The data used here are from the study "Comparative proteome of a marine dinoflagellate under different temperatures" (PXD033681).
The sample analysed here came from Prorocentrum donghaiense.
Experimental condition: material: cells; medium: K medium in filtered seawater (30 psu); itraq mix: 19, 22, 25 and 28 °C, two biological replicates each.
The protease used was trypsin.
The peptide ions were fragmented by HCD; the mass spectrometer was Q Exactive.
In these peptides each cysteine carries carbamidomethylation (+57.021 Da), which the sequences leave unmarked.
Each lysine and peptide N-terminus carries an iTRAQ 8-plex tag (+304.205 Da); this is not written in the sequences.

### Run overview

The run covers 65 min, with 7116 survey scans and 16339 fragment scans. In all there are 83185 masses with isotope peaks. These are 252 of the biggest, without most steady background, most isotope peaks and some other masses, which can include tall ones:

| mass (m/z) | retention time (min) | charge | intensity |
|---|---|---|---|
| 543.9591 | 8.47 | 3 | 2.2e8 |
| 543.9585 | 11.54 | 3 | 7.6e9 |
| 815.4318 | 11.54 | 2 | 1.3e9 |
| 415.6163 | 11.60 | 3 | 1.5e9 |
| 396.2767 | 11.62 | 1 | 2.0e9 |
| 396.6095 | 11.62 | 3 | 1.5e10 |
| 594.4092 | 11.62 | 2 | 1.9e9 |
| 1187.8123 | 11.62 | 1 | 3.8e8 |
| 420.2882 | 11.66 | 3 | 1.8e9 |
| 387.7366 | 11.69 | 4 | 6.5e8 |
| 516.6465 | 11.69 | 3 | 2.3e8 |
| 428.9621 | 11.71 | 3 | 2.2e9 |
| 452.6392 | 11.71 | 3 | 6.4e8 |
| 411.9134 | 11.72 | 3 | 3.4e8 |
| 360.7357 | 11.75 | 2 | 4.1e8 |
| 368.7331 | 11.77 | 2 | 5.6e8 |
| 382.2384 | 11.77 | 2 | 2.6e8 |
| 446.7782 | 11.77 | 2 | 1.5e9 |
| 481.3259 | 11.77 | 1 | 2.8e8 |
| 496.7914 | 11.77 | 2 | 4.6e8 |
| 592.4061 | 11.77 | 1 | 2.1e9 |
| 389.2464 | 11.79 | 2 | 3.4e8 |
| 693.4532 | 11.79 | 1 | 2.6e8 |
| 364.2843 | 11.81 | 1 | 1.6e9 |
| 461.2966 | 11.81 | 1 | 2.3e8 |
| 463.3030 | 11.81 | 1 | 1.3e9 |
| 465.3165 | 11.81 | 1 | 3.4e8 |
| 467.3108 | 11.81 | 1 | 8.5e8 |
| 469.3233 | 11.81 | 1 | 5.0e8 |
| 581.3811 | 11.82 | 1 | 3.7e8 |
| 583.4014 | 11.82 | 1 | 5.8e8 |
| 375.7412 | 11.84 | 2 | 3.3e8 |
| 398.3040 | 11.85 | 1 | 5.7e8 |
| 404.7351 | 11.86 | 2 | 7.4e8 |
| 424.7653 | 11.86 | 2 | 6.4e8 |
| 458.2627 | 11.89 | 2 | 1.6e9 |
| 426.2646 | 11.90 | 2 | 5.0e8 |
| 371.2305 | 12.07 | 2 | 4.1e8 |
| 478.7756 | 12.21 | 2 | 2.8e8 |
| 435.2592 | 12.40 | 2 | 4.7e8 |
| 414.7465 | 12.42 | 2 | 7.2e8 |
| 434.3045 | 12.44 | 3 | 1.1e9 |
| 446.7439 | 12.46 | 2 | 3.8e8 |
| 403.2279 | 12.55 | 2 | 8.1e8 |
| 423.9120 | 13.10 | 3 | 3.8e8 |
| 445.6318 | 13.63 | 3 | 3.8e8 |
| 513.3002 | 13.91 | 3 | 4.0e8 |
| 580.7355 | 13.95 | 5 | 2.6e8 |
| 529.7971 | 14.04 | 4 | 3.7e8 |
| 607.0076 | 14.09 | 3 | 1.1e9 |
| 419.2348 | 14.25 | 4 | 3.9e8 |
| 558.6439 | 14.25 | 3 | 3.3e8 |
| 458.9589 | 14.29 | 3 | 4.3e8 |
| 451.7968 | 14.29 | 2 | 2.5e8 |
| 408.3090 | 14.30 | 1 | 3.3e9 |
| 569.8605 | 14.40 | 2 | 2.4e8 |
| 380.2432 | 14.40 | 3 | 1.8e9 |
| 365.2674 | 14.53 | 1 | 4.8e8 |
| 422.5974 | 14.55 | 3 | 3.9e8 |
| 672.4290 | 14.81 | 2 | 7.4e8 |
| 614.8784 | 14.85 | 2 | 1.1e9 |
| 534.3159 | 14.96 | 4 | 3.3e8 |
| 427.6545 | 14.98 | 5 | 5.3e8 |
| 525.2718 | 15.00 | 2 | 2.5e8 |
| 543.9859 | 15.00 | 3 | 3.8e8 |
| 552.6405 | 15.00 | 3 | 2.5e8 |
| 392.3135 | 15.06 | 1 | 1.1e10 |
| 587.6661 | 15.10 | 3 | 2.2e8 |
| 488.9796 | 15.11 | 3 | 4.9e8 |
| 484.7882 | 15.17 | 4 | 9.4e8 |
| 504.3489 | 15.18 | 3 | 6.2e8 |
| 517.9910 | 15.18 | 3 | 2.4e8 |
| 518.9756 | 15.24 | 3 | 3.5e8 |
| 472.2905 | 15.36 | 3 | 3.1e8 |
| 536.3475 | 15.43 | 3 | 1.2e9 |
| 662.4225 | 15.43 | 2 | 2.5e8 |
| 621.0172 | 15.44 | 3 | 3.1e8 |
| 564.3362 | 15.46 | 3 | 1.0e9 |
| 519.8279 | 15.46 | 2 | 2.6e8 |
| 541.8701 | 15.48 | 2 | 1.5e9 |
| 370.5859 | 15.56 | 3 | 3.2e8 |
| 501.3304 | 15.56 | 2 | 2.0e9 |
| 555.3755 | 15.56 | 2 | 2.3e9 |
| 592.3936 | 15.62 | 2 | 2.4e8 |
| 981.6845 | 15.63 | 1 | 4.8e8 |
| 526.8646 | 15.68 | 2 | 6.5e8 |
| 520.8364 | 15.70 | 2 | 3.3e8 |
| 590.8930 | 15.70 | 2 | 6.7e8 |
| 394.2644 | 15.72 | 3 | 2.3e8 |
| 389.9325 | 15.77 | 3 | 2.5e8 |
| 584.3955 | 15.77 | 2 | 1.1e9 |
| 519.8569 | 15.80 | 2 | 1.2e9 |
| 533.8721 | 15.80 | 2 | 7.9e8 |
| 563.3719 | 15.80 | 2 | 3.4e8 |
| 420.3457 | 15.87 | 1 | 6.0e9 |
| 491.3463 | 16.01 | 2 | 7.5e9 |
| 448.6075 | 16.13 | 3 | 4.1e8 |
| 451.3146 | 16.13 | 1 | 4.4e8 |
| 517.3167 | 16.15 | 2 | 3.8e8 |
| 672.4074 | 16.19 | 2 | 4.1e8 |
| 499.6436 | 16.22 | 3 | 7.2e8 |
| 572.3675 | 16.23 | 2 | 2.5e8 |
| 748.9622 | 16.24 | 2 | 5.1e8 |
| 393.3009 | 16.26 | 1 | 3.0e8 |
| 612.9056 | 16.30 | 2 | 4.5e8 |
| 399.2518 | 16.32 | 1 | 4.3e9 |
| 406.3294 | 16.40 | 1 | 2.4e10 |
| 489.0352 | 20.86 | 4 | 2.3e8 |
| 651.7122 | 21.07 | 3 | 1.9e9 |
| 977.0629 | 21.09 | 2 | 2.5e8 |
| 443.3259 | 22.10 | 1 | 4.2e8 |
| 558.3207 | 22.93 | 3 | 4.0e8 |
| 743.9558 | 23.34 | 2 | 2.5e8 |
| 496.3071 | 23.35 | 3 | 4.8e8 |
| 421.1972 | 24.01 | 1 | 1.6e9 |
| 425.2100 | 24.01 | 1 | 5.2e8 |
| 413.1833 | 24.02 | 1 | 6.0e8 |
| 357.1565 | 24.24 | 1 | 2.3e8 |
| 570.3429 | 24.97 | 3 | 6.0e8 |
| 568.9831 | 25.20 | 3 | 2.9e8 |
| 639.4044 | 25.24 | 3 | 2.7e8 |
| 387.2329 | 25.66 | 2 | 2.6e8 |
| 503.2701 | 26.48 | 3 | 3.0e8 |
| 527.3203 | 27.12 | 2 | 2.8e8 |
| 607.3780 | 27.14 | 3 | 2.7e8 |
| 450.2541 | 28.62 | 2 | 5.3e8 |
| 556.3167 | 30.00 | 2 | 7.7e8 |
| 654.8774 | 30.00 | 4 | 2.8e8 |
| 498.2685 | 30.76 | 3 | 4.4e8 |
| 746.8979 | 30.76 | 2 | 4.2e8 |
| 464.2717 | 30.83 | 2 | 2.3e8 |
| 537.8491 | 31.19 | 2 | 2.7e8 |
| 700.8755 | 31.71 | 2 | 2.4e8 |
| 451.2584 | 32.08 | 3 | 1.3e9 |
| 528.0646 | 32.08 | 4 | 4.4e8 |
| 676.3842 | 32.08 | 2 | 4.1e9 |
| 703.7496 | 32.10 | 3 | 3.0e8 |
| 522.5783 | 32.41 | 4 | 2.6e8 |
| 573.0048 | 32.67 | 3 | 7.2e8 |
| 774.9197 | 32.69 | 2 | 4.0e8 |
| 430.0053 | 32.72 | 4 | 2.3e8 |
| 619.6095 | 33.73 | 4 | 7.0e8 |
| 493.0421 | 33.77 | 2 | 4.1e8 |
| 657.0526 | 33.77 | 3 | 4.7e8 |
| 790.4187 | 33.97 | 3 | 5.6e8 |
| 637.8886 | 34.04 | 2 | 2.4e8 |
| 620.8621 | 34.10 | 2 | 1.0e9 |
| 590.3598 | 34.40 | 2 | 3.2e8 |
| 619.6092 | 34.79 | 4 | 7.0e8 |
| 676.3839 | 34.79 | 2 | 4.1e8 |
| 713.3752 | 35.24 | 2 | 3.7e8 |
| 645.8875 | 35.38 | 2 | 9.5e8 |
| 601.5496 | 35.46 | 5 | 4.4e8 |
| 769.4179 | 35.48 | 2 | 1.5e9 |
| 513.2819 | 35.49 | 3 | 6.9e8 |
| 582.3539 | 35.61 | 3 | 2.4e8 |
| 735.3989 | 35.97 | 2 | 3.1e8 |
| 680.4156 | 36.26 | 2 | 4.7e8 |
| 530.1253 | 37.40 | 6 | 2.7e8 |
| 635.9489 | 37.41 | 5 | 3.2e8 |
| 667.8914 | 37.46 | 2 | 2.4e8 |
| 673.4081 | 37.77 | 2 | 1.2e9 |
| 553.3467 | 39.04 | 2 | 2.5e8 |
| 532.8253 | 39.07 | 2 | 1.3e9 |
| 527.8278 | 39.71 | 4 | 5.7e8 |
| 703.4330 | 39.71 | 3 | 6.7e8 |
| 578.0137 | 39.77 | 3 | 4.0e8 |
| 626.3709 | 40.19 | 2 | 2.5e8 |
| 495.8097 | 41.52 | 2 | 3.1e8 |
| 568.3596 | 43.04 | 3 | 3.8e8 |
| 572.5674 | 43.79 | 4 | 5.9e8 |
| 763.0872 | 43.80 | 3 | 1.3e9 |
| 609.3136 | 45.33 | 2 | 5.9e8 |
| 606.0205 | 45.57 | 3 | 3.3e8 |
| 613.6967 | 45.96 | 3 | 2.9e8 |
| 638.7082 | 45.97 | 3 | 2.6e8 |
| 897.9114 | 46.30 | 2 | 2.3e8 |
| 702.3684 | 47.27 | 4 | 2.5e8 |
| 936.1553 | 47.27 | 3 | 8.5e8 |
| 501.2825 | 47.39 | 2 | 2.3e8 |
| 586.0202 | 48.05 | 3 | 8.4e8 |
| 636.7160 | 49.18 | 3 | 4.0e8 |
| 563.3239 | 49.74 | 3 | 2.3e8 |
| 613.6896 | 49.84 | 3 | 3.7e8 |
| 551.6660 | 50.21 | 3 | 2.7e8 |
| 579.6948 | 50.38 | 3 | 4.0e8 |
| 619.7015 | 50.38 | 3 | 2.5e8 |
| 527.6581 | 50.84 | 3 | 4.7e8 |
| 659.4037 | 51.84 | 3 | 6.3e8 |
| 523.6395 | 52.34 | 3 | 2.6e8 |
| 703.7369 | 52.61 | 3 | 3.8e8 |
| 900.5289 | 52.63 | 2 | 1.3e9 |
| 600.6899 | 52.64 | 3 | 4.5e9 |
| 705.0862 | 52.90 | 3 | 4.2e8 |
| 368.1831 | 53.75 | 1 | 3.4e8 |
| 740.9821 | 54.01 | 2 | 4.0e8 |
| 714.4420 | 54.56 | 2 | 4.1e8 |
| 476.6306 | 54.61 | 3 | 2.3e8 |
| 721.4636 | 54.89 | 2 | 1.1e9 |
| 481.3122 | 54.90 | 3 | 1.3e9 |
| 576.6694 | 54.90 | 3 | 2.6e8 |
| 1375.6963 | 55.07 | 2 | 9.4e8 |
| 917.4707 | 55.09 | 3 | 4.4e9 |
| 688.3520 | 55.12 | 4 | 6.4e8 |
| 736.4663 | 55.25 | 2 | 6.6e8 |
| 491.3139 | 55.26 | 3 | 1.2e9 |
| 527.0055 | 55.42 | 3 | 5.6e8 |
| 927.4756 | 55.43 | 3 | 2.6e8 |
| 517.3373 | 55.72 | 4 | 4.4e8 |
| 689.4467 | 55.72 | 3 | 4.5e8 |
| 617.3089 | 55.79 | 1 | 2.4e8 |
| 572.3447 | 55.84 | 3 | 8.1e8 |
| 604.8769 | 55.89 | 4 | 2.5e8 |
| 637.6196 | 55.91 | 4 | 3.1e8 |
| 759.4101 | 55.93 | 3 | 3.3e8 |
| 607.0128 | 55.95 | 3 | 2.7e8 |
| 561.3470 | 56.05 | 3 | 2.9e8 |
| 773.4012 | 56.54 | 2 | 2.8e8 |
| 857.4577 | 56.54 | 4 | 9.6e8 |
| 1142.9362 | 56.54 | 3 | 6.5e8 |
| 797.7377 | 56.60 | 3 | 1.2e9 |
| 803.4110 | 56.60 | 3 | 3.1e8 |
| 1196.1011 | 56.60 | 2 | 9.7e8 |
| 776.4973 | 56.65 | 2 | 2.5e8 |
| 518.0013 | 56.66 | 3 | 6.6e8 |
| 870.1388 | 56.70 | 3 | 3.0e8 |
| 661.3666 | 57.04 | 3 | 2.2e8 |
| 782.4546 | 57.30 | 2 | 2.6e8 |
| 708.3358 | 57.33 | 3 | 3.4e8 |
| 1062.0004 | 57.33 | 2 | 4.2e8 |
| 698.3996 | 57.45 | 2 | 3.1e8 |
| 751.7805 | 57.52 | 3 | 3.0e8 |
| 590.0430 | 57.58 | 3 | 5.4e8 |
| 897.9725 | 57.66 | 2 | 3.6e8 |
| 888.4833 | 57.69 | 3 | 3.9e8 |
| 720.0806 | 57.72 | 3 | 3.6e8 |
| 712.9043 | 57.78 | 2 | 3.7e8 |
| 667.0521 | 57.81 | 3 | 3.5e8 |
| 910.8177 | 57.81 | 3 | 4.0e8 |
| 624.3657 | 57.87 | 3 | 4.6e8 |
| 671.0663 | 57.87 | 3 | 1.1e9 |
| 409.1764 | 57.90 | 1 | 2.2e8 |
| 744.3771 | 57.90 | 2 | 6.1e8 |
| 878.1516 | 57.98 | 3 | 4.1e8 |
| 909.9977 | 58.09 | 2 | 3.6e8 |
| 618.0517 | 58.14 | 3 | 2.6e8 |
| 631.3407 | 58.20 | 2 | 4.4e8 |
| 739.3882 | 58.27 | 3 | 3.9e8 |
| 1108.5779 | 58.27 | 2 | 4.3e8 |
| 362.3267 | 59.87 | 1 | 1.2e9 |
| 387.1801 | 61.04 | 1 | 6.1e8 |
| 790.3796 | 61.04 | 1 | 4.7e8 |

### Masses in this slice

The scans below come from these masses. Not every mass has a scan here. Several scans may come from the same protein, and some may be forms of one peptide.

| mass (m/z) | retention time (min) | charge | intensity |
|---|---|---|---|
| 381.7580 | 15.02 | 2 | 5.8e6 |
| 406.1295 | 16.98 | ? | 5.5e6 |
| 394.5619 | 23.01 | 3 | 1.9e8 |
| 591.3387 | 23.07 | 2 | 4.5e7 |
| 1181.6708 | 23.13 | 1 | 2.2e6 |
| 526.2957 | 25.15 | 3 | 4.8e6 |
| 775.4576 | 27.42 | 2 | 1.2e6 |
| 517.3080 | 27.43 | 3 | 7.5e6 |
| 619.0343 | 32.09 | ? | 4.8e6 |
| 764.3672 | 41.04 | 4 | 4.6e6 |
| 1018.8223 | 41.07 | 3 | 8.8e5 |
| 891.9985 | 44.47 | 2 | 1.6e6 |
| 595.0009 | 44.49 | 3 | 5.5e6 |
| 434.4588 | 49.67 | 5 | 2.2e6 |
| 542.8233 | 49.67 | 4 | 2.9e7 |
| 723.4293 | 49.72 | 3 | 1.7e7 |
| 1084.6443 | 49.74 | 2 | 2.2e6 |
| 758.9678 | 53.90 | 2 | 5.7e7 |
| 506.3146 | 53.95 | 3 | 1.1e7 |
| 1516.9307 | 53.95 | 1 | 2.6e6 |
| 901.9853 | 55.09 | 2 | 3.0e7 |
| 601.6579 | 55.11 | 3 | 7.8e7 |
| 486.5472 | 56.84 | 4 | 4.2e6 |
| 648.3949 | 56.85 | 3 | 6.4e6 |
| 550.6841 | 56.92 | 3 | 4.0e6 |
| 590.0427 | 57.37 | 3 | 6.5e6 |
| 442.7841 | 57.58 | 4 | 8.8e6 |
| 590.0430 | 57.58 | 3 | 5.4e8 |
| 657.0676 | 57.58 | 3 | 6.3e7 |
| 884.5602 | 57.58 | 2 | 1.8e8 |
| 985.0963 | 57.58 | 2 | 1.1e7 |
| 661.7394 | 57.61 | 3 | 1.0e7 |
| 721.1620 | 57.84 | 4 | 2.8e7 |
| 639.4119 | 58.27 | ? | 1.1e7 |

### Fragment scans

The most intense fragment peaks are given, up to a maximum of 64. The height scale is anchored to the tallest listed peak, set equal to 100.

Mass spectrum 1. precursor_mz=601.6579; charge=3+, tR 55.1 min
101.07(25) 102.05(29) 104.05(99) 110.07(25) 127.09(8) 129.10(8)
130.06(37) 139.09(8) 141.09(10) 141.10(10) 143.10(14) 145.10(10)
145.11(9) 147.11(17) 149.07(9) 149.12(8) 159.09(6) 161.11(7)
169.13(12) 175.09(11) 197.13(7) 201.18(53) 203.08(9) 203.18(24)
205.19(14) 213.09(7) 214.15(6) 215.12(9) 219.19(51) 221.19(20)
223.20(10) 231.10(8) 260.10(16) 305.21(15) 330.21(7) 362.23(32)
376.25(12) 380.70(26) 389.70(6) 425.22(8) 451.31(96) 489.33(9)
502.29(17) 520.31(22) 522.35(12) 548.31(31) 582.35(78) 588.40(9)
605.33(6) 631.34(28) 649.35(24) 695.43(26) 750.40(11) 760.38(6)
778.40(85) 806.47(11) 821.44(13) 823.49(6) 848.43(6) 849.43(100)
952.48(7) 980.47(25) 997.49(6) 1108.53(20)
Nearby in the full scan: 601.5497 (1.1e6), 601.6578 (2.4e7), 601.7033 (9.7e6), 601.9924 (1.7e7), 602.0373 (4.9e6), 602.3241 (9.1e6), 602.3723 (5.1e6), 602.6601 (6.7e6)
Rank 1: GWTEAMQLMK
How sure: probable, 90%
Next best: -
From: peptidylprolyl isomerase (PCOR1329_LOCUS66596, A0ABN9WI33, Prorocentrum cordatum)
Peaks accounted for: 451.31 = y1, 582.35 = y2, 695.43 = y3, 823.49 = y4, 362.23 = b1, 548.31 = b2, 649.35 = b3, 778.40 = b4, 849.43 = b5, 980.47 = b6, 1108.53 = b7, 806.47 = y4-17, 631.34 = b3-18, 760.38 = b4-18, 520.31 = a2, 750.40 = a4, 821.44 = a5, 952.48 = a6, 175.09 = internal-AM-28, 203.08 = internal-AM, 213.09 = internal-TE-18, 231.10 = internal-TE, 260.10 = internal-MQ, 101.07 = Q immonium, 102.05 = E immonium, 104.05 = M immonium, 159.09 = W immonium, 305.21 = tag ion

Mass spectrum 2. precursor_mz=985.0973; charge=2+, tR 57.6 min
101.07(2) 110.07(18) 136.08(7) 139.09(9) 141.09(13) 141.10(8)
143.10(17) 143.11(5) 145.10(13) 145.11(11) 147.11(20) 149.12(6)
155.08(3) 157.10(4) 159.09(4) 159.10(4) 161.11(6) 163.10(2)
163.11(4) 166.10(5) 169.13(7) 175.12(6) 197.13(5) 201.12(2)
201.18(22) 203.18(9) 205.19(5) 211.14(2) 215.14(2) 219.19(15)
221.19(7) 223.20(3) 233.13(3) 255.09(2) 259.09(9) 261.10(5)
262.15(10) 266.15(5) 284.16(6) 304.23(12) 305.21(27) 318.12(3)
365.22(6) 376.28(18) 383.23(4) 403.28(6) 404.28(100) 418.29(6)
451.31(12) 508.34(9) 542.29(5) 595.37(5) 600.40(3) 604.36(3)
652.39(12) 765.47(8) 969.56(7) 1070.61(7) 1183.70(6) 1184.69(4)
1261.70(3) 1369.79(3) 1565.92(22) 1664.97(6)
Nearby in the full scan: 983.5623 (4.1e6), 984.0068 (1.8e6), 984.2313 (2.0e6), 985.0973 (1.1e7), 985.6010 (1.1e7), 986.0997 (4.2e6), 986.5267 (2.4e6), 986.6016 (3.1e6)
Rank 1: VPVSVLTGFLGSGK
How sure: secure, 99%
Next best: -
From: CobW C-terminal domain-containing protein (PCOR1329_LOCUS36855, A0ABN9T9A8, Prorocentrum cordatum)
Peaks accounted for: 451.31 = y1, 508.34 = y2, 595.37 = y3, 652.39 = y4, 765.47 = y5, 969.56 = y7, 1070.61 = y8, 1183.70 = y9, 1369.79 = y11, 1565.92 = y13, 404.28 = b1, 600.40 = b3, 376.28 = a1, 266.15 = internal-PVS-18, 284.16 = internal-PVS, 383.23 = internal-PVSV, 305.21 = tag ion

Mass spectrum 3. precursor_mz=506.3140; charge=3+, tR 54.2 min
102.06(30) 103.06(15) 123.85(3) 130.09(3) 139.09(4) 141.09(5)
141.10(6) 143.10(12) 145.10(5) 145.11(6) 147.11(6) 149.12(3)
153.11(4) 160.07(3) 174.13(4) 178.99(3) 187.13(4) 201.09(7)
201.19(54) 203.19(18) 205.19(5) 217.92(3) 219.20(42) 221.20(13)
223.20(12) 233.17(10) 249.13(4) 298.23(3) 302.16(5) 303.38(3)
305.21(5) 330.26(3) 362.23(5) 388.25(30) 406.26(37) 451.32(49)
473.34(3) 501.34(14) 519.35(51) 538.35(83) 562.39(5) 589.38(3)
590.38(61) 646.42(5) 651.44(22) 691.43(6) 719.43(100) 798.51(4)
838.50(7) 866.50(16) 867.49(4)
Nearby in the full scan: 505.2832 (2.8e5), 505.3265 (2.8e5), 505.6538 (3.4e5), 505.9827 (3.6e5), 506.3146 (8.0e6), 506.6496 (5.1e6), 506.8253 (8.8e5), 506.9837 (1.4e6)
Rank 1: TLAEFLSK
How sure: probable, 90%
Next best: -
From: Aminotransferase class I/classII large domain-containing protein (PCOR1329_LOCUS31729, A0ABN9SQS0, Prorocentrum cordatum)
Peaks accounted for: 451.32 = y1, 538.35 = y2, 651.44 = y3, 798.51 = y4, 406.26 = b1, 519.35 = b2, 590.38 = b3, 719.43 = b4, 866.50 = b5, 501.34 = b2-18, 562.39 = a3, 691.43 = a4, 838.50 = a5, 201.09 = internal-AE, 102.06 = E immonium, 305.21 = tag ion

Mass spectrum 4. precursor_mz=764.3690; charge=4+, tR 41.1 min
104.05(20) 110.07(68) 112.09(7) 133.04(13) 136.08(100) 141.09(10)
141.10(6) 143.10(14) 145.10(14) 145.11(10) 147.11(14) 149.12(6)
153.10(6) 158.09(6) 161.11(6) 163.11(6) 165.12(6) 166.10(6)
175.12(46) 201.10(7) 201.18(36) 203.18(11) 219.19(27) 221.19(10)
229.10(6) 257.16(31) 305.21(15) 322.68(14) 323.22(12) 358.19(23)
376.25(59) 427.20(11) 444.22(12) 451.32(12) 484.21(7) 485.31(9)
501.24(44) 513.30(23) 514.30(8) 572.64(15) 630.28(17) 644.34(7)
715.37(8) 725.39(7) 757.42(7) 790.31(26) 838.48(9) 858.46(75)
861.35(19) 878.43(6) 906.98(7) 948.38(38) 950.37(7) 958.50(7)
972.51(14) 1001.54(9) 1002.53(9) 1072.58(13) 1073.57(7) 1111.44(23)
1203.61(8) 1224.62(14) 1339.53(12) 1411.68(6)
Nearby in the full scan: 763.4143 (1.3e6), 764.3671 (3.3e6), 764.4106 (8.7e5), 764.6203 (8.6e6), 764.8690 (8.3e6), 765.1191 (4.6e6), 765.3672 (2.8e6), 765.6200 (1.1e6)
Rank 1: AHMAYIGRPLVSDPMYSACEGPGDR
How sure: secure, 99%
Next best: -
From: Pseudouridine synthase RsuA/RluA-like domain-containing protein (PCOR1329_LOCUS54019, A0ABN9V597, Prorocentrum cordatum)
Peaks accounted for: 175.12 = y1, 444.22 = y4, 501.24 = y5, 630.28 = y6, 790.31 = y7, 861.35 = y8, 948.38 = y9, 1111.44 = y10, 1339.53 = y12, 376.25 = b1, 513.30 = b2, 257.16 = b2^2, 644.34 = b3, 322.68 = b3^2, 715.37 = b4, 358.19 = b4^2, 878.43 = b5, 757.42 = b11^2, 858.46 = b13^2, 572.64 = b13^3, 906.98 = b14^2, 972.51 = b15^2, 158.09 = y1-17, 427.20 = y4-17, 484.21 = y5-17, 485.31 = a2, 201.10 = internal-PM-28, 229.10 = internal-PM, 104.05 = M immonium, 110.07 = H immonium, 112.09 = R-17 immonium, 133.04 = C(cam) immonium, 136.08 = Y immonium, 305.21 = tag ion

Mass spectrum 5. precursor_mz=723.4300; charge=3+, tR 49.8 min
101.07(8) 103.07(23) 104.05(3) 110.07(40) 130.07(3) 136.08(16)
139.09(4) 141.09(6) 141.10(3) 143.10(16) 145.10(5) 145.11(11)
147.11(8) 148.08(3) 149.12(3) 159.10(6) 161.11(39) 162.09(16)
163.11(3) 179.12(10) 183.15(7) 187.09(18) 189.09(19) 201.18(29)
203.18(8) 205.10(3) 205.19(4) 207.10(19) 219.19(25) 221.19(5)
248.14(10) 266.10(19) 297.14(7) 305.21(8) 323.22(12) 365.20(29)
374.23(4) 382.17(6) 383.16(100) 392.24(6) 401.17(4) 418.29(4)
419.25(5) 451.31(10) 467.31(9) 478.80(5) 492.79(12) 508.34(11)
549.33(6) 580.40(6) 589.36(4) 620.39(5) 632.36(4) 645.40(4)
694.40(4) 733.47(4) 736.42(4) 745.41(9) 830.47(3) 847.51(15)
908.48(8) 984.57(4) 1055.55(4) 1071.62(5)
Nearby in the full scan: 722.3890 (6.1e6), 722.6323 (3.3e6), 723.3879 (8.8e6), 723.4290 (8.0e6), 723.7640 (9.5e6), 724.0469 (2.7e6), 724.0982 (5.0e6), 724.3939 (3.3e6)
Rank 1: TTLLNHILQANHGK
How sure: secure, 99%
Next best: -
From: CobW C-terminal domain-containing protein (PCOR1329_LOCUS36855, A0ABN9T9A8, Prorocentrum cordatum)
Peaks accounted for: 451.31 = y1, 508.34 = y2, 645.40 = y3, 830.47 = y5, 1071.62 = y7, 620.39 = b3, 733.47 = b4, 847.51 = b5, 984.57 = b6, 492.79 = b6^2, 549.33 = b7^2, 101.07 = Q immonium, 110.07 = H immonium, 305.21 = tag ion

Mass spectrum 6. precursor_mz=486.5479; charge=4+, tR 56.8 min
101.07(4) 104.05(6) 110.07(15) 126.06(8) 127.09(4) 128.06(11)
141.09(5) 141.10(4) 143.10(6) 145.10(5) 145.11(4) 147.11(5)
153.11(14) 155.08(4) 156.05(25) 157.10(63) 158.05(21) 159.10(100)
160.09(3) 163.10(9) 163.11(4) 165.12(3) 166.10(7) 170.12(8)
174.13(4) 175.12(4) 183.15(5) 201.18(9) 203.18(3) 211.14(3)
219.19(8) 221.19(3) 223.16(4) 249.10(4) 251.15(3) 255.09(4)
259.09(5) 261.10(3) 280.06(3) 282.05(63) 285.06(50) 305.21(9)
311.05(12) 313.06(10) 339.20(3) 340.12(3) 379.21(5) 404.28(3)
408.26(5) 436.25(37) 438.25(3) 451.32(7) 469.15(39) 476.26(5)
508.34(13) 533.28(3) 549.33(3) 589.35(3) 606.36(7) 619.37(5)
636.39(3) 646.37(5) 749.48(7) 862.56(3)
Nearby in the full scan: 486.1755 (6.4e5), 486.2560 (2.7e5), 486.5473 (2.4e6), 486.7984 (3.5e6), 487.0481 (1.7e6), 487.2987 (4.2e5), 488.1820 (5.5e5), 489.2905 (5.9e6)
Rank 1: MLGPLQHILQGK
How sure: secure, 98%
Next best: -
From: Cyclic nucleotide-binding domain-containing protein (PCOR1329_LOCUS44844, A0ABN9U3D4, Prorocentrum cordatum)
Peaks accounted for: 451.32 = y1, 508.34 = y2, 636.39 = y3, 749.48 = y4, 862.56 = y5, 436.25 = b1, 549.33 = b2, 606.36 = b3, 619.37 = y3-17, 408.26 = a1, 101.07 = Q immonium, 104.05 = M immonium, 110.07 = H immonium, 305.21 = tag ion

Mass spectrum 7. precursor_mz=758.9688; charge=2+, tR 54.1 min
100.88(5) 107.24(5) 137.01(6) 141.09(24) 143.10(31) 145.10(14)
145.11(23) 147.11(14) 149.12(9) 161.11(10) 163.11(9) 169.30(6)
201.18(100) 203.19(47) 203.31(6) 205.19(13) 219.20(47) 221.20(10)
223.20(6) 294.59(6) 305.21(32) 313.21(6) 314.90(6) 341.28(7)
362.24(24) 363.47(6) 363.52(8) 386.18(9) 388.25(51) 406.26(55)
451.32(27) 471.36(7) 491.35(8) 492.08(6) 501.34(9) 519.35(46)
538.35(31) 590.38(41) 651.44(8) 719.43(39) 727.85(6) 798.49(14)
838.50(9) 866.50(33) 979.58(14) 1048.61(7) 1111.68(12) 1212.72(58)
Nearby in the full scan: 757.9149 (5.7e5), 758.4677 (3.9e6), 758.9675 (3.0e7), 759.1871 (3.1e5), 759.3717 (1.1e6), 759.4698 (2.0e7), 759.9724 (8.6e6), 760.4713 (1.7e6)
The same neutral mass as scan 3, at another charge and at about the same time. Recurring here: that scan's b2, b3, b4, b5, y1, y2, y3 and y4.
Rank 1: TLAEFLSK
How sure: probable, 90%
Next best: -
From: Aminotransferase class I/classII large domain-containing protein (PCOR1329_LOCUS31729, A0ABN9SQS0, Prorocentrum cordatum)
Peaks accounted for: 451.32 = y1, 538.35 = y2, 651.44 = y3, 798.49 = y4, 1111.68 = y7, 406.26 = b1, 519.35 = b2, 590.38 = b3, 719.43 = b4, 866.50 = b5, 979.58 = b6, 501.34 = b2-18, 1048.61 = b7-18, 491.35 = a2, 838.50 = a5, 305.21 = tag ion

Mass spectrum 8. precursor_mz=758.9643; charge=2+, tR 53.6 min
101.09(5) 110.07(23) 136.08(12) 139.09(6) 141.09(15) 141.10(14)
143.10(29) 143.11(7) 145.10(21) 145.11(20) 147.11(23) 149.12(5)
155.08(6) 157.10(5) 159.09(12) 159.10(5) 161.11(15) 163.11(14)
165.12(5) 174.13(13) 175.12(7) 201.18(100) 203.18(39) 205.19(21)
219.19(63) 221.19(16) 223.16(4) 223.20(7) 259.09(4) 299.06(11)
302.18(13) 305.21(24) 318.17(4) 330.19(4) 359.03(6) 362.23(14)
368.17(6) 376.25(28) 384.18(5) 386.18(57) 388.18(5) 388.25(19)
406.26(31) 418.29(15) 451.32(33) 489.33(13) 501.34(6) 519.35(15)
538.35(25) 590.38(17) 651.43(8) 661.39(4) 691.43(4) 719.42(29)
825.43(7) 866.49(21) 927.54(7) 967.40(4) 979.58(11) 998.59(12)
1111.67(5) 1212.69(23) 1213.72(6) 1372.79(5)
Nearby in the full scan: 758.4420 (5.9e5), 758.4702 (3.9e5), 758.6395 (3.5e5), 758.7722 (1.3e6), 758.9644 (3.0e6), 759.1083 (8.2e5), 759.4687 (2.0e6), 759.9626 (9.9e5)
The same neutral mass as scan 3, in a different charge state. Recurring here: that scan's b1, b2, b3, b4, b5, y1, y2 and y3.
Rank 1: TLAEFLSK
How sure: secure, 99%
Next best: -
From: Aminotransferase class I/classII large domain-containing protein (PCOR1329_LOCUS31729, A0ABN9SQS0, Prorocentrum cordatum)
Peaks accounted for: 451.32 = y1, 538.35 = y2, 651.43 = y3, 927.54 = y5, 998.59 = y6, 1111.67 = y7, 406.26 = b1, 519.35 = b2, 590.38 = b3, 719.42 = b4, 866.49 = b5, 979.58 = b6, 501.34 = b2-18, 691.43 = a4, 305.21 = tag ion

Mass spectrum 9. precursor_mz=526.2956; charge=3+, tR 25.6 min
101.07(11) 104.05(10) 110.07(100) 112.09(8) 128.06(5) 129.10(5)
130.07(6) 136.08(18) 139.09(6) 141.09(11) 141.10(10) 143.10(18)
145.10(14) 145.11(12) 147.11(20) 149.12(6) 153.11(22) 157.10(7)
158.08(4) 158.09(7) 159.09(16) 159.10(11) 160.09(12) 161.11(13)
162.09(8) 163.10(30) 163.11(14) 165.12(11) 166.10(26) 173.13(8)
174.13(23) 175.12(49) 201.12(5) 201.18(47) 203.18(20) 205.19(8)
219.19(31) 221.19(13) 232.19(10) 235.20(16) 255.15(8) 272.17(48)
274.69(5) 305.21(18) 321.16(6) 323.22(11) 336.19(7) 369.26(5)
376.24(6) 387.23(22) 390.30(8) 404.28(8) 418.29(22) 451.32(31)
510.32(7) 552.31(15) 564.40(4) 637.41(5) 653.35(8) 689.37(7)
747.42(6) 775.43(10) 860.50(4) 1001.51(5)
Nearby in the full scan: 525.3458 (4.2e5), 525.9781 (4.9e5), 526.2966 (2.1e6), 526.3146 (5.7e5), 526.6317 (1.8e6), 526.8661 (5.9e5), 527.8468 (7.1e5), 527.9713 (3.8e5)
Rank 1: IQDGGLHTIYR
How sure: favoured, 80%
Next best: something unlisted, outside chance, 20%
From: Calmodulin (PCOR1329_LOCUS40360, A0ABN9TLY0, Prorocentrum cordatum), if the peptide is right
Peaks accounted for: 175.12 = y1, 552.31 = y4, 689.37 = y5, 418.29 = b1, 775.43 = b5, 158.09 = y1-17, 321.16 = y2-17, 336.19 = y5-18^2, 390.30 = a1, 101.07 = Q immonium, 110.07 = H immonium, 112.09 = R-17 immonium, 136.08 = Y immonium, 305.21 = tag ion

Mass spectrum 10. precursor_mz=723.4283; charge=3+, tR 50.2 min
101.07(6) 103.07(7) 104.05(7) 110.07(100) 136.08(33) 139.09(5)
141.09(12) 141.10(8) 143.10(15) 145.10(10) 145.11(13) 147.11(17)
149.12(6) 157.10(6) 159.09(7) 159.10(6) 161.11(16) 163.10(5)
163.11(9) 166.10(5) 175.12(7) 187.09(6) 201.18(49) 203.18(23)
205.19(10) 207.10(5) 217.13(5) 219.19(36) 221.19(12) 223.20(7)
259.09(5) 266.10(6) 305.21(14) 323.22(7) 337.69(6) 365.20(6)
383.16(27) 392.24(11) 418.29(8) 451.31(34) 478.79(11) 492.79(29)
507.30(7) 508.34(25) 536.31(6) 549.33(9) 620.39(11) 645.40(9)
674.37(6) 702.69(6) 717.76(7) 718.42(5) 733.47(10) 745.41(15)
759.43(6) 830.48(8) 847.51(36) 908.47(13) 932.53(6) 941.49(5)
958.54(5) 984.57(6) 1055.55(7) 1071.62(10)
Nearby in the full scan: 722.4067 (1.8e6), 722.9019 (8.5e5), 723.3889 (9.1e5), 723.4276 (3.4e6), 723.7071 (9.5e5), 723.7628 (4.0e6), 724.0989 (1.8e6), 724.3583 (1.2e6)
Same precursor as scan 5 and at about the same time. Recurring here: scan 5's b6, b6^2, b7^2, y1, y2, y3, y5 and y7.
Rank 1: TTLLNHILQANHGK
How sure: secure, 99%
Next best: -
From: CobW C-terminal domain-containing protein (PCOR1329_LOCUS36855, A0ABN9T9A8, Prorocentrum cordatum)
Peaks accounted for: 451.31 = y1, 508.34 = y2, 645.40 = y3, 759.43 = y4, 830.48 = y5, 958.54 = y6, 1071.62 = y7, 536.31 = y7^2, 718.42 = y10^2, 507.30 = b2, 620.39 = b3, 733.47 = b4, 847.51 = b5, 984.57 = b6, 492.79 = b6^2, 549.33 = b7^2, 941.49 = y6-17, 717.76 = prec-17^3, 101.07 = Q immonium, 110.07 = H immonium

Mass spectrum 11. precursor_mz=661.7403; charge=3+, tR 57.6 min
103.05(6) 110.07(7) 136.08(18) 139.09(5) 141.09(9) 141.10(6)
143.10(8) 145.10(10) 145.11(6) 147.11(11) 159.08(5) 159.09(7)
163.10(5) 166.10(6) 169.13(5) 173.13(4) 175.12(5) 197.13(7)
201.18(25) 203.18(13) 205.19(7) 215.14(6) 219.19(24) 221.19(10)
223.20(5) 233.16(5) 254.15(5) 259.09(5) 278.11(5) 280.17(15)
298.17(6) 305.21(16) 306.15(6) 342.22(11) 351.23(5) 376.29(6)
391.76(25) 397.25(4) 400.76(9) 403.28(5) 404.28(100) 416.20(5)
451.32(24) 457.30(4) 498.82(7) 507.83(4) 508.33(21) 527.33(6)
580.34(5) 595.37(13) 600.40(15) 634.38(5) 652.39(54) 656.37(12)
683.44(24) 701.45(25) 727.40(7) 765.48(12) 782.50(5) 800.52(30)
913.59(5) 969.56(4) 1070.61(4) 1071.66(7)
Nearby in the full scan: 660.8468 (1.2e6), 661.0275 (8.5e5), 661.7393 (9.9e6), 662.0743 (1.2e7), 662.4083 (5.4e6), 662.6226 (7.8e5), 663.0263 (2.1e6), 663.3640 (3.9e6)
Rank 1: VPVTVITGFLGSGK
How sure: secure, 99%
Next best: -
From: a variant or close relative of CobW C-terminal domain-containing protein (PCOR1329_LOCUS36855, A0ABN9T9A8, Prorocentrum cordatum)
Peaks accounted for: 451.32 = y1, 508.33 = y2, 595.37 = y3, 652.39 = y4, 765.48 = y5, 969.56 = y7, 1070.61 = y8, 404.28 = b1, 600.40 = b3, 701.45 = b4, 800.52 = b5, 913.59 = b6, 1071.66 = b8, 634.38 = y4-18, 683.44 = b4-18, 782.50 = b5-18, 376.29 = a1, 159.08 = internal-TG, 169.13 = internal-PV-28, 197.13 = internal-PV, 215.14 = internal-IT, 280.17 = internal-PVT-18, 298.17 = internal-PVT, 305.21 = tag ion

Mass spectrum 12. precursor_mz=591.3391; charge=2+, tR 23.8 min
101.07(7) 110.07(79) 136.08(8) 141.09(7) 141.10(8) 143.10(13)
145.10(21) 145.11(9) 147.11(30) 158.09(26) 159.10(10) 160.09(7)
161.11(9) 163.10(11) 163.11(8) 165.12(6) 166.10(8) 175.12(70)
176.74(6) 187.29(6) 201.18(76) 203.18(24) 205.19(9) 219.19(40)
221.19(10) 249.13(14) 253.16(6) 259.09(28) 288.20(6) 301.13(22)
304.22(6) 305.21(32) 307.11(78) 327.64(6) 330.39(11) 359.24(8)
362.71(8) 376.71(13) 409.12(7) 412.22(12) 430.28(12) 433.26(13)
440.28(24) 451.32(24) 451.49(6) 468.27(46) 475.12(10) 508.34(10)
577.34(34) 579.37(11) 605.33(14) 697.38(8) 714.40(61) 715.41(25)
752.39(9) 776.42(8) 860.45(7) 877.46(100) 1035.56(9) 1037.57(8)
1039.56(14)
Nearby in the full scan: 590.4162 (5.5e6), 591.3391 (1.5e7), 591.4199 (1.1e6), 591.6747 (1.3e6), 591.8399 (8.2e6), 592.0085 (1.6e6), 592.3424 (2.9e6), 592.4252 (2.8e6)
Rank 1: YHFAALR
How sure: secure, 99%
Next best: -
From: Uncharacterized protein (PCOR1329_LOCUS48528, A0ABN9UH97, Prorocentrum cordatum)
Peaks accounted for: 175.12 = y1, 288.20 = y2, 359.24 = y3, 430.28 = y4, 577.34 = y5, 714.40 = y6, 468.27 = b1, 605.33 = b2, 752.39 = b3, 412.22 = b4^2, 158.09 = y1-17, 697.38 = y6-17, 440.28 = a1, 110.07 = H immonium, 136.08 = Y immonium, 305.21 = tag ion

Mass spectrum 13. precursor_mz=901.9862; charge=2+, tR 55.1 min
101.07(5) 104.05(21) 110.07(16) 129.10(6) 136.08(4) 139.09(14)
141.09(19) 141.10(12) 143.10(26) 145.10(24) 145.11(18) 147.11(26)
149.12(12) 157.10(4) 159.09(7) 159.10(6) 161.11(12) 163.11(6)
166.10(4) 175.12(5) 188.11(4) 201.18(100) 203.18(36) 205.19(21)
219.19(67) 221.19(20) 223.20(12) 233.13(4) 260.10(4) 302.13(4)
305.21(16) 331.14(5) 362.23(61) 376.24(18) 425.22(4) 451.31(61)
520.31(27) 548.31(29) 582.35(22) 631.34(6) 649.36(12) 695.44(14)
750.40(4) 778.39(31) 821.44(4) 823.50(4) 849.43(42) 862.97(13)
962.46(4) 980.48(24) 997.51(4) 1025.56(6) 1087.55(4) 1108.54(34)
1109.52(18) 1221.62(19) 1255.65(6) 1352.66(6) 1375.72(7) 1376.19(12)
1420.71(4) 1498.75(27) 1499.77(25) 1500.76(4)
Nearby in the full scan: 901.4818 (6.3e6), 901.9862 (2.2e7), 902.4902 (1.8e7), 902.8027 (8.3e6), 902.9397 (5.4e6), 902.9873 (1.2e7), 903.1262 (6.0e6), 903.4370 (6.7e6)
The same neutral mass as scan 1, in a different charge state and at about the same time. The peaks in common include that scan's b4, b5, b6, b7, y1, y2, y3 and y4.
Rank 1: GWTEAMQLMK
How sure: secure, 99%
Next best: -
From: peptidylprolyl isomerase (PCOR1329_LOCUS66596, A0ABN9WI33, Prorocentrum cordatum)
Peaks accounted for: 451.31 = y1, 582.35 = y2, 695.44 = y3, 823.50 = y4, 1025.56 = y6, 1255.65 = y8, 362.23 = b1, 548.31 = b2, 649.36 = b3, 778.39 = b4, 849.43 = b5, 980.48 = b6, 1108.54 = b7, 1221.62 = b8, 1352.66 = b9, 631.34 = b3-18, 962.46 = b6-18, 520.31 = a2, 750.40 = a4, 821.44 = a5, 302.13 = internal-TEA, 331.14 = internal-AMQ, 101.07 = Q immonium, 104.05 = M immonium, 159.09 = W immonium, 305.21 = tag ion

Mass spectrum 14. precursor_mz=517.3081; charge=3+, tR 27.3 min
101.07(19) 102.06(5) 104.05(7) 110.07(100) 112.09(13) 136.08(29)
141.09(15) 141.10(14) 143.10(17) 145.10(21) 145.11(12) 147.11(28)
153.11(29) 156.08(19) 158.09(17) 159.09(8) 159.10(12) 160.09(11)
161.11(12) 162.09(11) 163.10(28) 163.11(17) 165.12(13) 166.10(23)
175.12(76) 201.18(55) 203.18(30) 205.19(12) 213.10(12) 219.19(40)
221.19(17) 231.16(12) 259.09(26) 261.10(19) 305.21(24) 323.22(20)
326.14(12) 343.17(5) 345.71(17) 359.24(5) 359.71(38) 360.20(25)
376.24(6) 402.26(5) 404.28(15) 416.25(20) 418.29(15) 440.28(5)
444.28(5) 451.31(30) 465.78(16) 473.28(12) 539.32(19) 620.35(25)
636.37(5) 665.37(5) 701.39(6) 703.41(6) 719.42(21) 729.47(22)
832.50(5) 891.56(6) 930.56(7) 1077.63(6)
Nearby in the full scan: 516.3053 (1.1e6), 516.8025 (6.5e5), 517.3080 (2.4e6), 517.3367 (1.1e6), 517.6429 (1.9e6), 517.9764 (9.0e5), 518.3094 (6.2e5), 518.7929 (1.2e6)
Rank 1: RQEIVFIGQR
How sure: secure, 99%
Next best: -
From: CobW C-terminal domain-containing protein (PCOR1329_LOCUS23132, A0ABN9RUC0, Prorocentrum cordatum)
Peaks accounted for: 175.12 = y1, 360.20 = y3, 473.28 = y4, 620.35 = y5, 719.42 = y6, 832.50 = y7, 231.16 = b1^2, 359.71 = b3^2, 416.25 = b4^2, 930.56 = b5, 465.78 = b5^2, 1077.63 = b6, 539.32 = b6^2, 158.09 = y1-17, 343.17 = y3-17, 701.39 = b3-17, 101.07 = Q immonium, 102.06 = E immonium, 112.09 = R-17 immonium, 305.21 = tag ion

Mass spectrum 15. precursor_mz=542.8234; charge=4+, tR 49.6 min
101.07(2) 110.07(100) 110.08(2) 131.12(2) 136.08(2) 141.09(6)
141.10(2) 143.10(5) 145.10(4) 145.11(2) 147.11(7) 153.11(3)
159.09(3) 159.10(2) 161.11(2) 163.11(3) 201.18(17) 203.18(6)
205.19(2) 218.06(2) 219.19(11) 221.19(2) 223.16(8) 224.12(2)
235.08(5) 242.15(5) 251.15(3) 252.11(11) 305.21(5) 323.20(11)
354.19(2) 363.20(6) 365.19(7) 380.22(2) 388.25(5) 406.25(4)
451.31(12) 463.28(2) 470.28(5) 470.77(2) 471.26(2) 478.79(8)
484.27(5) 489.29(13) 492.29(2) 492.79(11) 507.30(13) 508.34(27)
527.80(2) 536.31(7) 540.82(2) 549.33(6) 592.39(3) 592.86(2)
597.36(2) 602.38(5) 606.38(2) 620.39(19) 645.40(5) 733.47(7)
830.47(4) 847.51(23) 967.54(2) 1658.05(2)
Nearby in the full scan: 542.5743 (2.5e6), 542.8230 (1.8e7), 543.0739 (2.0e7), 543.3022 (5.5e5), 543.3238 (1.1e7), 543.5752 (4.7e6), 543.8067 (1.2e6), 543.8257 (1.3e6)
The same neutral mass as scan 10, in a different charge state. The peaks in common include scan 10's b5, b6^2, b7^2, y1, y2, y3, y5 and y7^2.
Rank 1: TTLLNHILQANHGK
How sure: secure, 99%
Next best: -
From: CobW C-terminal domain-containing protein (PCOR1329_LOCUS36855, A0ABN9T9A8, Prorocentrum cordatum)
Peaks accounted for: 451.31 = y1, 508.34 = y2, 645.40 = y3, 323.20 = y3^2, 380.22 = y4^2, 830.47 = y5, 536.31 = y7^2, 592.86 = y8^2, 406.25 = b1, 507.30 = b2, 620.39 = b3, 733.47 = b4, 847.51 = b5, 492.79 = b6^2, 549.33 = b7^2, 471.26 = y6-17^2, 527.80 = y7-17^2, 489.29 = b2-18, 602.38 = b3-18, 967.54 = b6-17, 484.27 = b6-17^2, 540.82 = b7-17^2, 597.36 = b8-17^2, 592.39 = a3, 223.16 = internal-HI-28, 242.15 = internal-LQ, 251.15 = internal-HI, 252.11 = internal-NH, 365.19 = internal-LNH, 492.29 = internal-HILQ, 101.07 = Q immonium, 110.07 = H immonium, 305.21 = tag ion

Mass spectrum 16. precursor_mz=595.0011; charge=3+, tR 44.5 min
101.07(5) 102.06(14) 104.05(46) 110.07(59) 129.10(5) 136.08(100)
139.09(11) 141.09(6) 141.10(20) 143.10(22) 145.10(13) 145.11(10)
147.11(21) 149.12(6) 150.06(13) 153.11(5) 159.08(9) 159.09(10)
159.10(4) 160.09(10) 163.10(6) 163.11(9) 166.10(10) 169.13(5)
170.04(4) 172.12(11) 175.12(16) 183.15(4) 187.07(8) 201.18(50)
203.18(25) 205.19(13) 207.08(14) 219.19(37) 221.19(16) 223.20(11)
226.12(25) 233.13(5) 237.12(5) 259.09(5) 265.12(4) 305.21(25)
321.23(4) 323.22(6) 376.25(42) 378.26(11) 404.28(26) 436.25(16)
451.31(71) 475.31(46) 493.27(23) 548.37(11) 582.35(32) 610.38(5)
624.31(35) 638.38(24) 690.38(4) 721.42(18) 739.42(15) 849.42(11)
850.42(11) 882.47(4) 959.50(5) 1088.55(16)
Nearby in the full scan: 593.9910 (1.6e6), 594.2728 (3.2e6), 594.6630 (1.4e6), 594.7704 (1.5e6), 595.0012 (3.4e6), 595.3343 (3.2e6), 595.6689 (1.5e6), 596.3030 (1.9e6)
Rank 1: AVYTYGELMK
How sure: secure, 99%
Next best: -
From: Uncharacterized protein (PCOR1329_LOCUS59062, A0ABN9VM63, Prorocentrum cordatum)
Peaks accounted for: 451.31 = y1, 582.35 = y2, 376.25 = b1, 475.31 = b2, 638.38 = b3, 739.42 = b4, 959.50 = b6, 1088.55 = b7, 721.42 = b4-18, 610.38 = a3, 102.06 = E immonium, 104.05 = M immonium, 136.08 = Y immonium, 305.21 = tag ion

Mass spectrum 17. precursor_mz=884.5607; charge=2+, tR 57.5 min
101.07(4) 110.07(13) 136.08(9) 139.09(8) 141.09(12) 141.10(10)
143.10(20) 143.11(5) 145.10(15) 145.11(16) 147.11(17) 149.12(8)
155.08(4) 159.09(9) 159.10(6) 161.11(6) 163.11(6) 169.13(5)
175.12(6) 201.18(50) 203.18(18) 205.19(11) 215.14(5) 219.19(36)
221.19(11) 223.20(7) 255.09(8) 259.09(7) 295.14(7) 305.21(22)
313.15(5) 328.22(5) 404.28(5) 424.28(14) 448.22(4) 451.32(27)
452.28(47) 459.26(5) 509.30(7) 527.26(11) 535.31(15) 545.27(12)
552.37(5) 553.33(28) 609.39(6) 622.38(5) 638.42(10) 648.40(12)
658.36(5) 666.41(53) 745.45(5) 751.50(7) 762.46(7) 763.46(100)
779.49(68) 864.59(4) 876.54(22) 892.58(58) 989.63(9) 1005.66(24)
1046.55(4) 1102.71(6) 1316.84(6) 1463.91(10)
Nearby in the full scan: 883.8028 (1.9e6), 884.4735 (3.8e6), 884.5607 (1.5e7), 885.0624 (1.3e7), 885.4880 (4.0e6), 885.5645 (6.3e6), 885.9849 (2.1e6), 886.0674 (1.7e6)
Rank 1: FTLLLLPGGTK
How sure: secure, 99%
Next best: -
From: Uncharacterized protein (PCOR1329_LOCUS9719, A0ABN9QET7, Prorocentrum cordatum)
Peaks accounted for: 451.32 = y1, 609.39 = y3, 763.46 = y5, 876.54 = y6, 989.63 = y7, 1316.84 = y10, 452.28 = b1, 553.33 = b2, 666.41 = b3, 779.49 = b4, 892.58 = b5, 1005.66 = b6, 1102.71 = b7, 745.45 = y5-18, 535.31 = b2-18, 648.40 = b3-18, 424.28 = a1, 638.42 = a3, 751.50 = a4, 864.59 = a5, 155.08 = internal-PG, 215.14 = internal-TL, 313.15 = internal-PGGT, 328.22 = internal-TLL, 305.21 = tag ion

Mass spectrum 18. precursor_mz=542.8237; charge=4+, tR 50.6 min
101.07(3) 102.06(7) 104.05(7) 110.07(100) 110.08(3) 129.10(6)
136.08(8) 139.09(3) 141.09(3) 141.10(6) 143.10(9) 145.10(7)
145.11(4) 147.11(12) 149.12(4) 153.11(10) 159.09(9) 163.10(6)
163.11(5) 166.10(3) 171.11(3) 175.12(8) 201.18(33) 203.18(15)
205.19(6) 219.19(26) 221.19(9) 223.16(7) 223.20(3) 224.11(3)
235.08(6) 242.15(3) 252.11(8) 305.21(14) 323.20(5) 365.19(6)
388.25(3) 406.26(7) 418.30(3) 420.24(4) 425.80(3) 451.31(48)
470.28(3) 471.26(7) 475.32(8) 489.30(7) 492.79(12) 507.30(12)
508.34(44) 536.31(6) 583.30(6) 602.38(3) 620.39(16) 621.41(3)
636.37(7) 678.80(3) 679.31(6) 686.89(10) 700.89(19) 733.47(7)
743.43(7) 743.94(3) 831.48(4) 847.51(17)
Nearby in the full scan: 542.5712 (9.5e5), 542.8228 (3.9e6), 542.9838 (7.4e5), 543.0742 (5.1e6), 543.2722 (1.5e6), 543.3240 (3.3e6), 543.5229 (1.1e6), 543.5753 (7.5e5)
The same precursor as scan 15. The peaks in common include scan 15's b3, b4, b5, b6^2, y1, y2, y3^2 and y7^2.
Rank 1: TTLLNHILQANHGK
How sure: secure, 99%
Next best: -
From: CobW C-terminal domain-containing protein (PCOR1329_LOCUS36855, A0ABN9T9A8, Prorocentrum cordatum)
Peaks accounted for: 451.31 = y1, 508.34 = y2, 323.20 = y3^2, 536.31 = y7^2, 831.48 = y12^2, 406.26 = b1, 507.30 = b2, 620.39 = b3, 733.47 = b4, 847.51 = b5, 492.79 = b6^2, 471.26 = y6-17^2, 489.30 = b2-18, 602.38 = b3-18, 224.11 = internal-NH-28, 242.15 = internal-LQ, 252.11 = internal-NH, 365.19 = internal-LNH, 101.07 = Q immonium, 110.07 = H immonium, 305.21 = tag ion

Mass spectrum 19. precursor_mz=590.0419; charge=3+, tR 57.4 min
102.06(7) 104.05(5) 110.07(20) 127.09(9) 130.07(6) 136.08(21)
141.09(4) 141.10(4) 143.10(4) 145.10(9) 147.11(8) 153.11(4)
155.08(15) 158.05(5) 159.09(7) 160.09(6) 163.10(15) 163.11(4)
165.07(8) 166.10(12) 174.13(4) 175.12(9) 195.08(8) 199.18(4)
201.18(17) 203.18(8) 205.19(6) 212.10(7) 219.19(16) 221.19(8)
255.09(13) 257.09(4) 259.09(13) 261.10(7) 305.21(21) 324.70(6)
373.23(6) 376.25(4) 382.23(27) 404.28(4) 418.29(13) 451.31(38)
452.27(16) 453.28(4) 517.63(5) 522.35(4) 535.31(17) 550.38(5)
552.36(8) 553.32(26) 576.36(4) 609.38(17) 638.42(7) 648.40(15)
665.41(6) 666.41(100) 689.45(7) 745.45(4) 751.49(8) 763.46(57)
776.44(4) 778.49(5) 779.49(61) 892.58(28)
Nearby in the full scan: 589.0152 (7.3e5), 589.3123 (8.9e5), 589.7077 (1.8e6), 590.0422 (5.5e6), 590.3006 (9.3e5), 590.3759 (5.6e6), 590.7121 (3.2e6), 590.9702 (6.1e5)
Same neutral mass as scan 17, in a different charge state and at about the same time. Shared peaks include that scan's b2, b3, b4, b5, y1, y3 and y5.
Rank 1: FTLLLLPGGTK
How sure: secure, 99%
Next best: -
From: Uncharacterized protein (PCOR1329_LOCUS9719, A0ABN9QET7, Prorocentrum cordatum)
Peaks accounted for: 451.31 = y1, 552.36 = y2, 609.38 = y3, 763.46 = y5, 382.23 = y5^2, 553.32 = b2, 666.41 = b3, 779.49 = b4, 892.58 = b5, 324.70 = y4-18^2, 745.45 = y5-18, 373.23 = y5-18^2, 535.31 = b2-18, 648.40 = b3-18, 638.42 = a3, 751.49 = a4, 127.09 = internal-PG-28, 155.08 = internal-PG, 212.10 = internal-PGG, 305.21 = tag ion

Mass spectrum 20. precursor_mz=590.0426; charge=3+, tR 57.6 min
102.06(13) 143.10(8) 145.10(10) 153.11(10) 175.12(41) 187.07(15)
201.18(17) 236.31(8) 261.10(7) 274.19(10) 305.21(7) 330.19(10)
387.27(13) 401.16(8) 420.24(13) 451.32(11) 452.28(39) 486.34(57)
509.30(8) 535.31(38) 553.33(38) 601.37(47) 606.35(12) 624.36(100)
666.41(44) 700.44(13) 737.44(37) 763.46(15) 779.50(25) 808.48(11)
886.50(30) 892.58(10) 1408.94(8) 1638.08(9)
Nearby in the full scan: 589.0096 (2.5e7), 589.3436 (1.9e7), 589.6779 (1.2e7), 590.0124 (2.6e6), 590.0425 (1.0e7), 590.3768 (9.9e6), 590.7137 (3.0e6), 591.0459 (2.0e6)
Same neutral mass as scan 17, at another charge and at about the same time. Shared peaks include that scan's b1, b2, b3, b4, b5, y1 and y5.
Rank 1: FTLLLLPGGTK
How sure: secure, 99%
Next best: -
From: Uncharacterized protein (PCOR1329_LOCUS9719, A0ABN9QET7, Prorocentrum cordatum)
Peaks accounted for: 451.32 = y1, 763.46 = y5, 452.28 = b1, 553.33 = b2, 666.41 = b3, 779.50 = b4, 892.58 = b5, 535.31 = b2-18, 305.21 = tag ion

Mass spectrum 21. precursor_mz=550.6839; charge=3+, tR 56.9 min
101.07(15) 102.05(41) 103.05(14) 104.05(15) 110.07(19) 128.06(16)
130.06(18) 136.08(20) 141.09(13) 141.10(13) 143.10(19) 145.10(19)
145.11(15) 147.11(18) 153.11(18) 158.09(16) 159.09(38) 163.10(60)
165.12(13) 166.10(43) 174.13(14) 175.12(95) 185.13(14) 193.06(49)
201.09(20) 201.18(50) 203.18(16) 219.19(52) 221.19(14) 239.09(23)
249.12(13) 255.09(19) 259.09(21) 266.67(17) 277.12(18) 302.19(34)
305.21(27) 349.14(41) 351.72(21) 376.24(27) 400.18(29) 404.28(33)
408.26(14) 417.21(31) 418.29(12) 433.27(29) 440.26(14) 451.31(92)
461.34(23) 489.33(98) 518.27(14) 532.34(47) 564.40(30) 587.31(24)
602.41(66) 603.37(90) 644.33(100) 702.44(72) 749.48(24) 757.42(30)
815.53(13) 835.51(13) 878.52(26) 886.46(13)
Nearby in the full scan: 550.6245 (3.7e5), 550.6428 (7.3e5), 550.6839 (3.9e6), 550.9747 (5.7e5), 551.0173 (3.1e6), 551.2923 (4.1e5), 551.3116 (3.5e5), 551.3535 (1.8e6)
Rank 1: VQAVLAEALK
How sure: secure, 99%
Next best: -
From: histidine kinase (PCOR1329_LOCUS56161, A0ABN9VAB5, Prorocentrum cordatum)
Peaks accounted for: 451.31 = y1, 564.40 = y2, 835.51 = y5, 404.28 = b1, 532.34 = b2, 603.37 = b3, 702.44 = b4, 815.53 = b5, 101.07 = Q immonium, 102.05 = E immonium, 305.21 = tag ion

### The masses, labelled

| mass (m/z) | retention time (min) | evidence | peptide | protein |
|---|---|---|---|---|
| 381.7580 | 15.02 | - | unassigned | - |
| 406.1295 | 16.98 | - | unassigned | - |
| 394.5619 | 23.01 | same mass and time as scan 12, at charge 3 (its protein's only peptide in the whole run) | YHFAALR | Uncharacterized protein (A0ABN9UH97) (rests on one peptide) |
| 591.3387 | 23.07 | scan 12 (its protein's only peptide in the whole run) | YHFAALR | Uncharacterized protein (A0ABN9UH97) (rests on one peptide) |
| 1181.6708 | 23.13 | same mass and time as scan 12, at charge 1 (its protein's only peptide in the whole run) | YHFAALR | Uncharacterized protein (A0ABN9UH97) (rests on one peptide) |
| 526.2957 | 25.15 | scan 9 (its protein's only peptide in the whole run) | IQDGGLHTIYR (uncertain) | Calmodulin (A0ABN9TLY0), if the peptide is right (rests on one peptide) |
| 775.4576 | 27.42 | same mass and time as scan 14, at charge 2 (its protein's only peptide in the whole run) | RQEIVFIGQR | CobW C-terminal domain-containing protein (A0ABN9RUC0) (rests on one peptide) |
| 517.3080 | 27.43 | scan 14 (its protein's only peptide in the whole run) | RQEIVFIGQR | CobW C-terminal domain-containing protein (A0ABN9RUC0) (rests on one peptide) |
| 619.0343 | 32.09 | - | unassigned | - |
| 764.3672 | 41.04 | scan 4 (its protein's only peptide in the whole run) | AHMAYIGRPLVSDPMYSACEGPGDR | Pseudouridine synthase RsuA/RluA-like domain-containing protein (A0ABN9V597) (rests on one peptide) |
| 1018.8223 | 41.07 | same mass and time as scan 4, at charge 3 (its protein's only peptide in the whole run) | AHMAYIGRPLVSDPMYSACEGPGDR | Pseudouridine synthase RsuA/RluA-like domain-containing protein (A0ABN9V597) (rests on one peptide) |
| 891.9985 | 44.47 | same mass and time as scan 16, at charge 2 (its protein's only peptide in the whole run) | AVYTYGELMK | Uncharacterized protein (A0ABN9VM63) (rests on one peptide) |
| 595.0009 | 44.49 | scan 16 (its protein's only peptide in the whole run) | AVYTYGELMK | Uncharacterized protein (A0ABN9VM63) (rests on one peptide) |
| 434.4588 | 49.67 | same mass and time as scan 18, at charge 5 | TTLLNHILQANHGK | CobW C-terminal domain-containing protein (A0ABN9T9A8) |
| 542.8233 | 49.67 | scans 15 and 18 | TTLLNHILQANHGK | CobW C-terminal domain-containing protein (A0ABN9T9A8) |
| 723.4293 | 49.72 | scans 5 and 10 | TTLLNHILQANHGK | CobW C-terminal domain-containing protein (A0ABN9T9A8) |
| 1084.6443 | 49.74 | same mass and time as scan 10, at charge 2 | TTLLNHILQANHGK | CobW C-terminal domain-containing protein (A0ABN9T9A8) |
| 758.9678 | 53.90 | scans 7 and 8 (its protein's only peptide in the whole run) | TLAEFLSK | Aminotransferase class I/classII large domain-containing protein (A0ABN9SQS0) (rests on one peptide) |
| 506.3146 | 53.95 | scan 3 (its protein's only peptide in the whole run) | TLAEFLSK | Aminotransferase class I/classII large domain-containing protein (A0ABN9SQS0) (rests on one peptide) |
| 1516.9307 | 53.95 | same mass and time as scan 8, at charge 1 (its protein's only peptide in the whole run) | TLAEFLSK | Aminotransferase class I/classII large domain-containing protein (A0ABN9SQS0) (rests on one peptide) |
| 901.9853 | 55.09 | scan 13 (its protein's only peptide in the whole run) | GWTEAMQLMK | peptidylprolyl isomerase (A0ABN9WI33) (rests on one peptide) |
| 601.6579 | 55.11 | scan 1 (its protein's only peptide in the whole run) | GWTEAMQLMK | peptidylprolyl isomerase (A0ABN9WI33) (rests on one peptide) |
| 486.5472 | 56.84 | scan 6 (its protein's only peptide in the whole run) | MLGPLQHILQGK | Cyclic nucleotide-binding domain-containing protein (A0ABN9U3D4) (rests on one peptide) |
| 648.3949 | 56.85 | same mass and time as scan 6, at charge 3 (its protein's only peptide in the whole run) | MLGPLQHILQGK | Cyclic nucleotide-binding domain-containing protein (A0ABN9U3D4) (rests on one peptide) |
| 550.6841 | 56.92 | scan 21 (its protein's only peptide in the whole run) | VQAVLAEALK | histidine kinase (A0ABN9VAB5) (rests on one peptide) |
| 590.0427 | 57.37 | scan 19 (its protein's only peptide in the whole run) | FTLLLLPGGTK | Uncharacterized protein (A0ABN9QET7) (rests on one peptide) |
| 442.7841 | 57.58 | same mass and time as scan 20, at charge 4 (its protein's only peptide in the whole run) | FTLLLLPGGTK | Uncharacterized protein (A0ABN9QET7) (rests on one peptide) |
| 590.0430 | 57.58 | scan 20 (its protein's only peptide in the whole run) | FTLLLLPGGTK | Uncharacterized protein (A0ABN9QET7) (rests on one peptide) |
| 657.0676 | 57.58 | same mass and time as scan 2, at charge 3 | VPVSVLTGFLGSGK | CobW C-terminal domain-containing protein (A0ABN9T9A8) |
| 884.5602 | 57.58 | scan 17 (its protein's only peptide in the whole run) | FTLLLLPGGTK | Uncharacterized protein (A0ABN9QET7) (rests on one peptide) |
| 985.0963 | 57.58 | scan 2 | VPVSVLTGFLGSGK | CobW C-terminal domain-containing protein (A0ABN9T9A8) |
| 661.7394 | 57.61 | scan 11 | VPVTVITGFLGSGK | a variant or close relative of CobW C-terminal domain-containing protein (A0ABN9T9A8) |
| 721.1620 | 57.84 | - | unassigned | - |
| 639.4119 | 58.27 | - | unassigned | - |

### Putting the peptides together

- Scans 2, 5, 10, 11, 15 and 18: 3 peptides of CobW C-terminal domain-containing protein (PCOR1329_LOCUS36855, A0ABN9T9A8, Prorocentrum cordatum) or of its close relatives.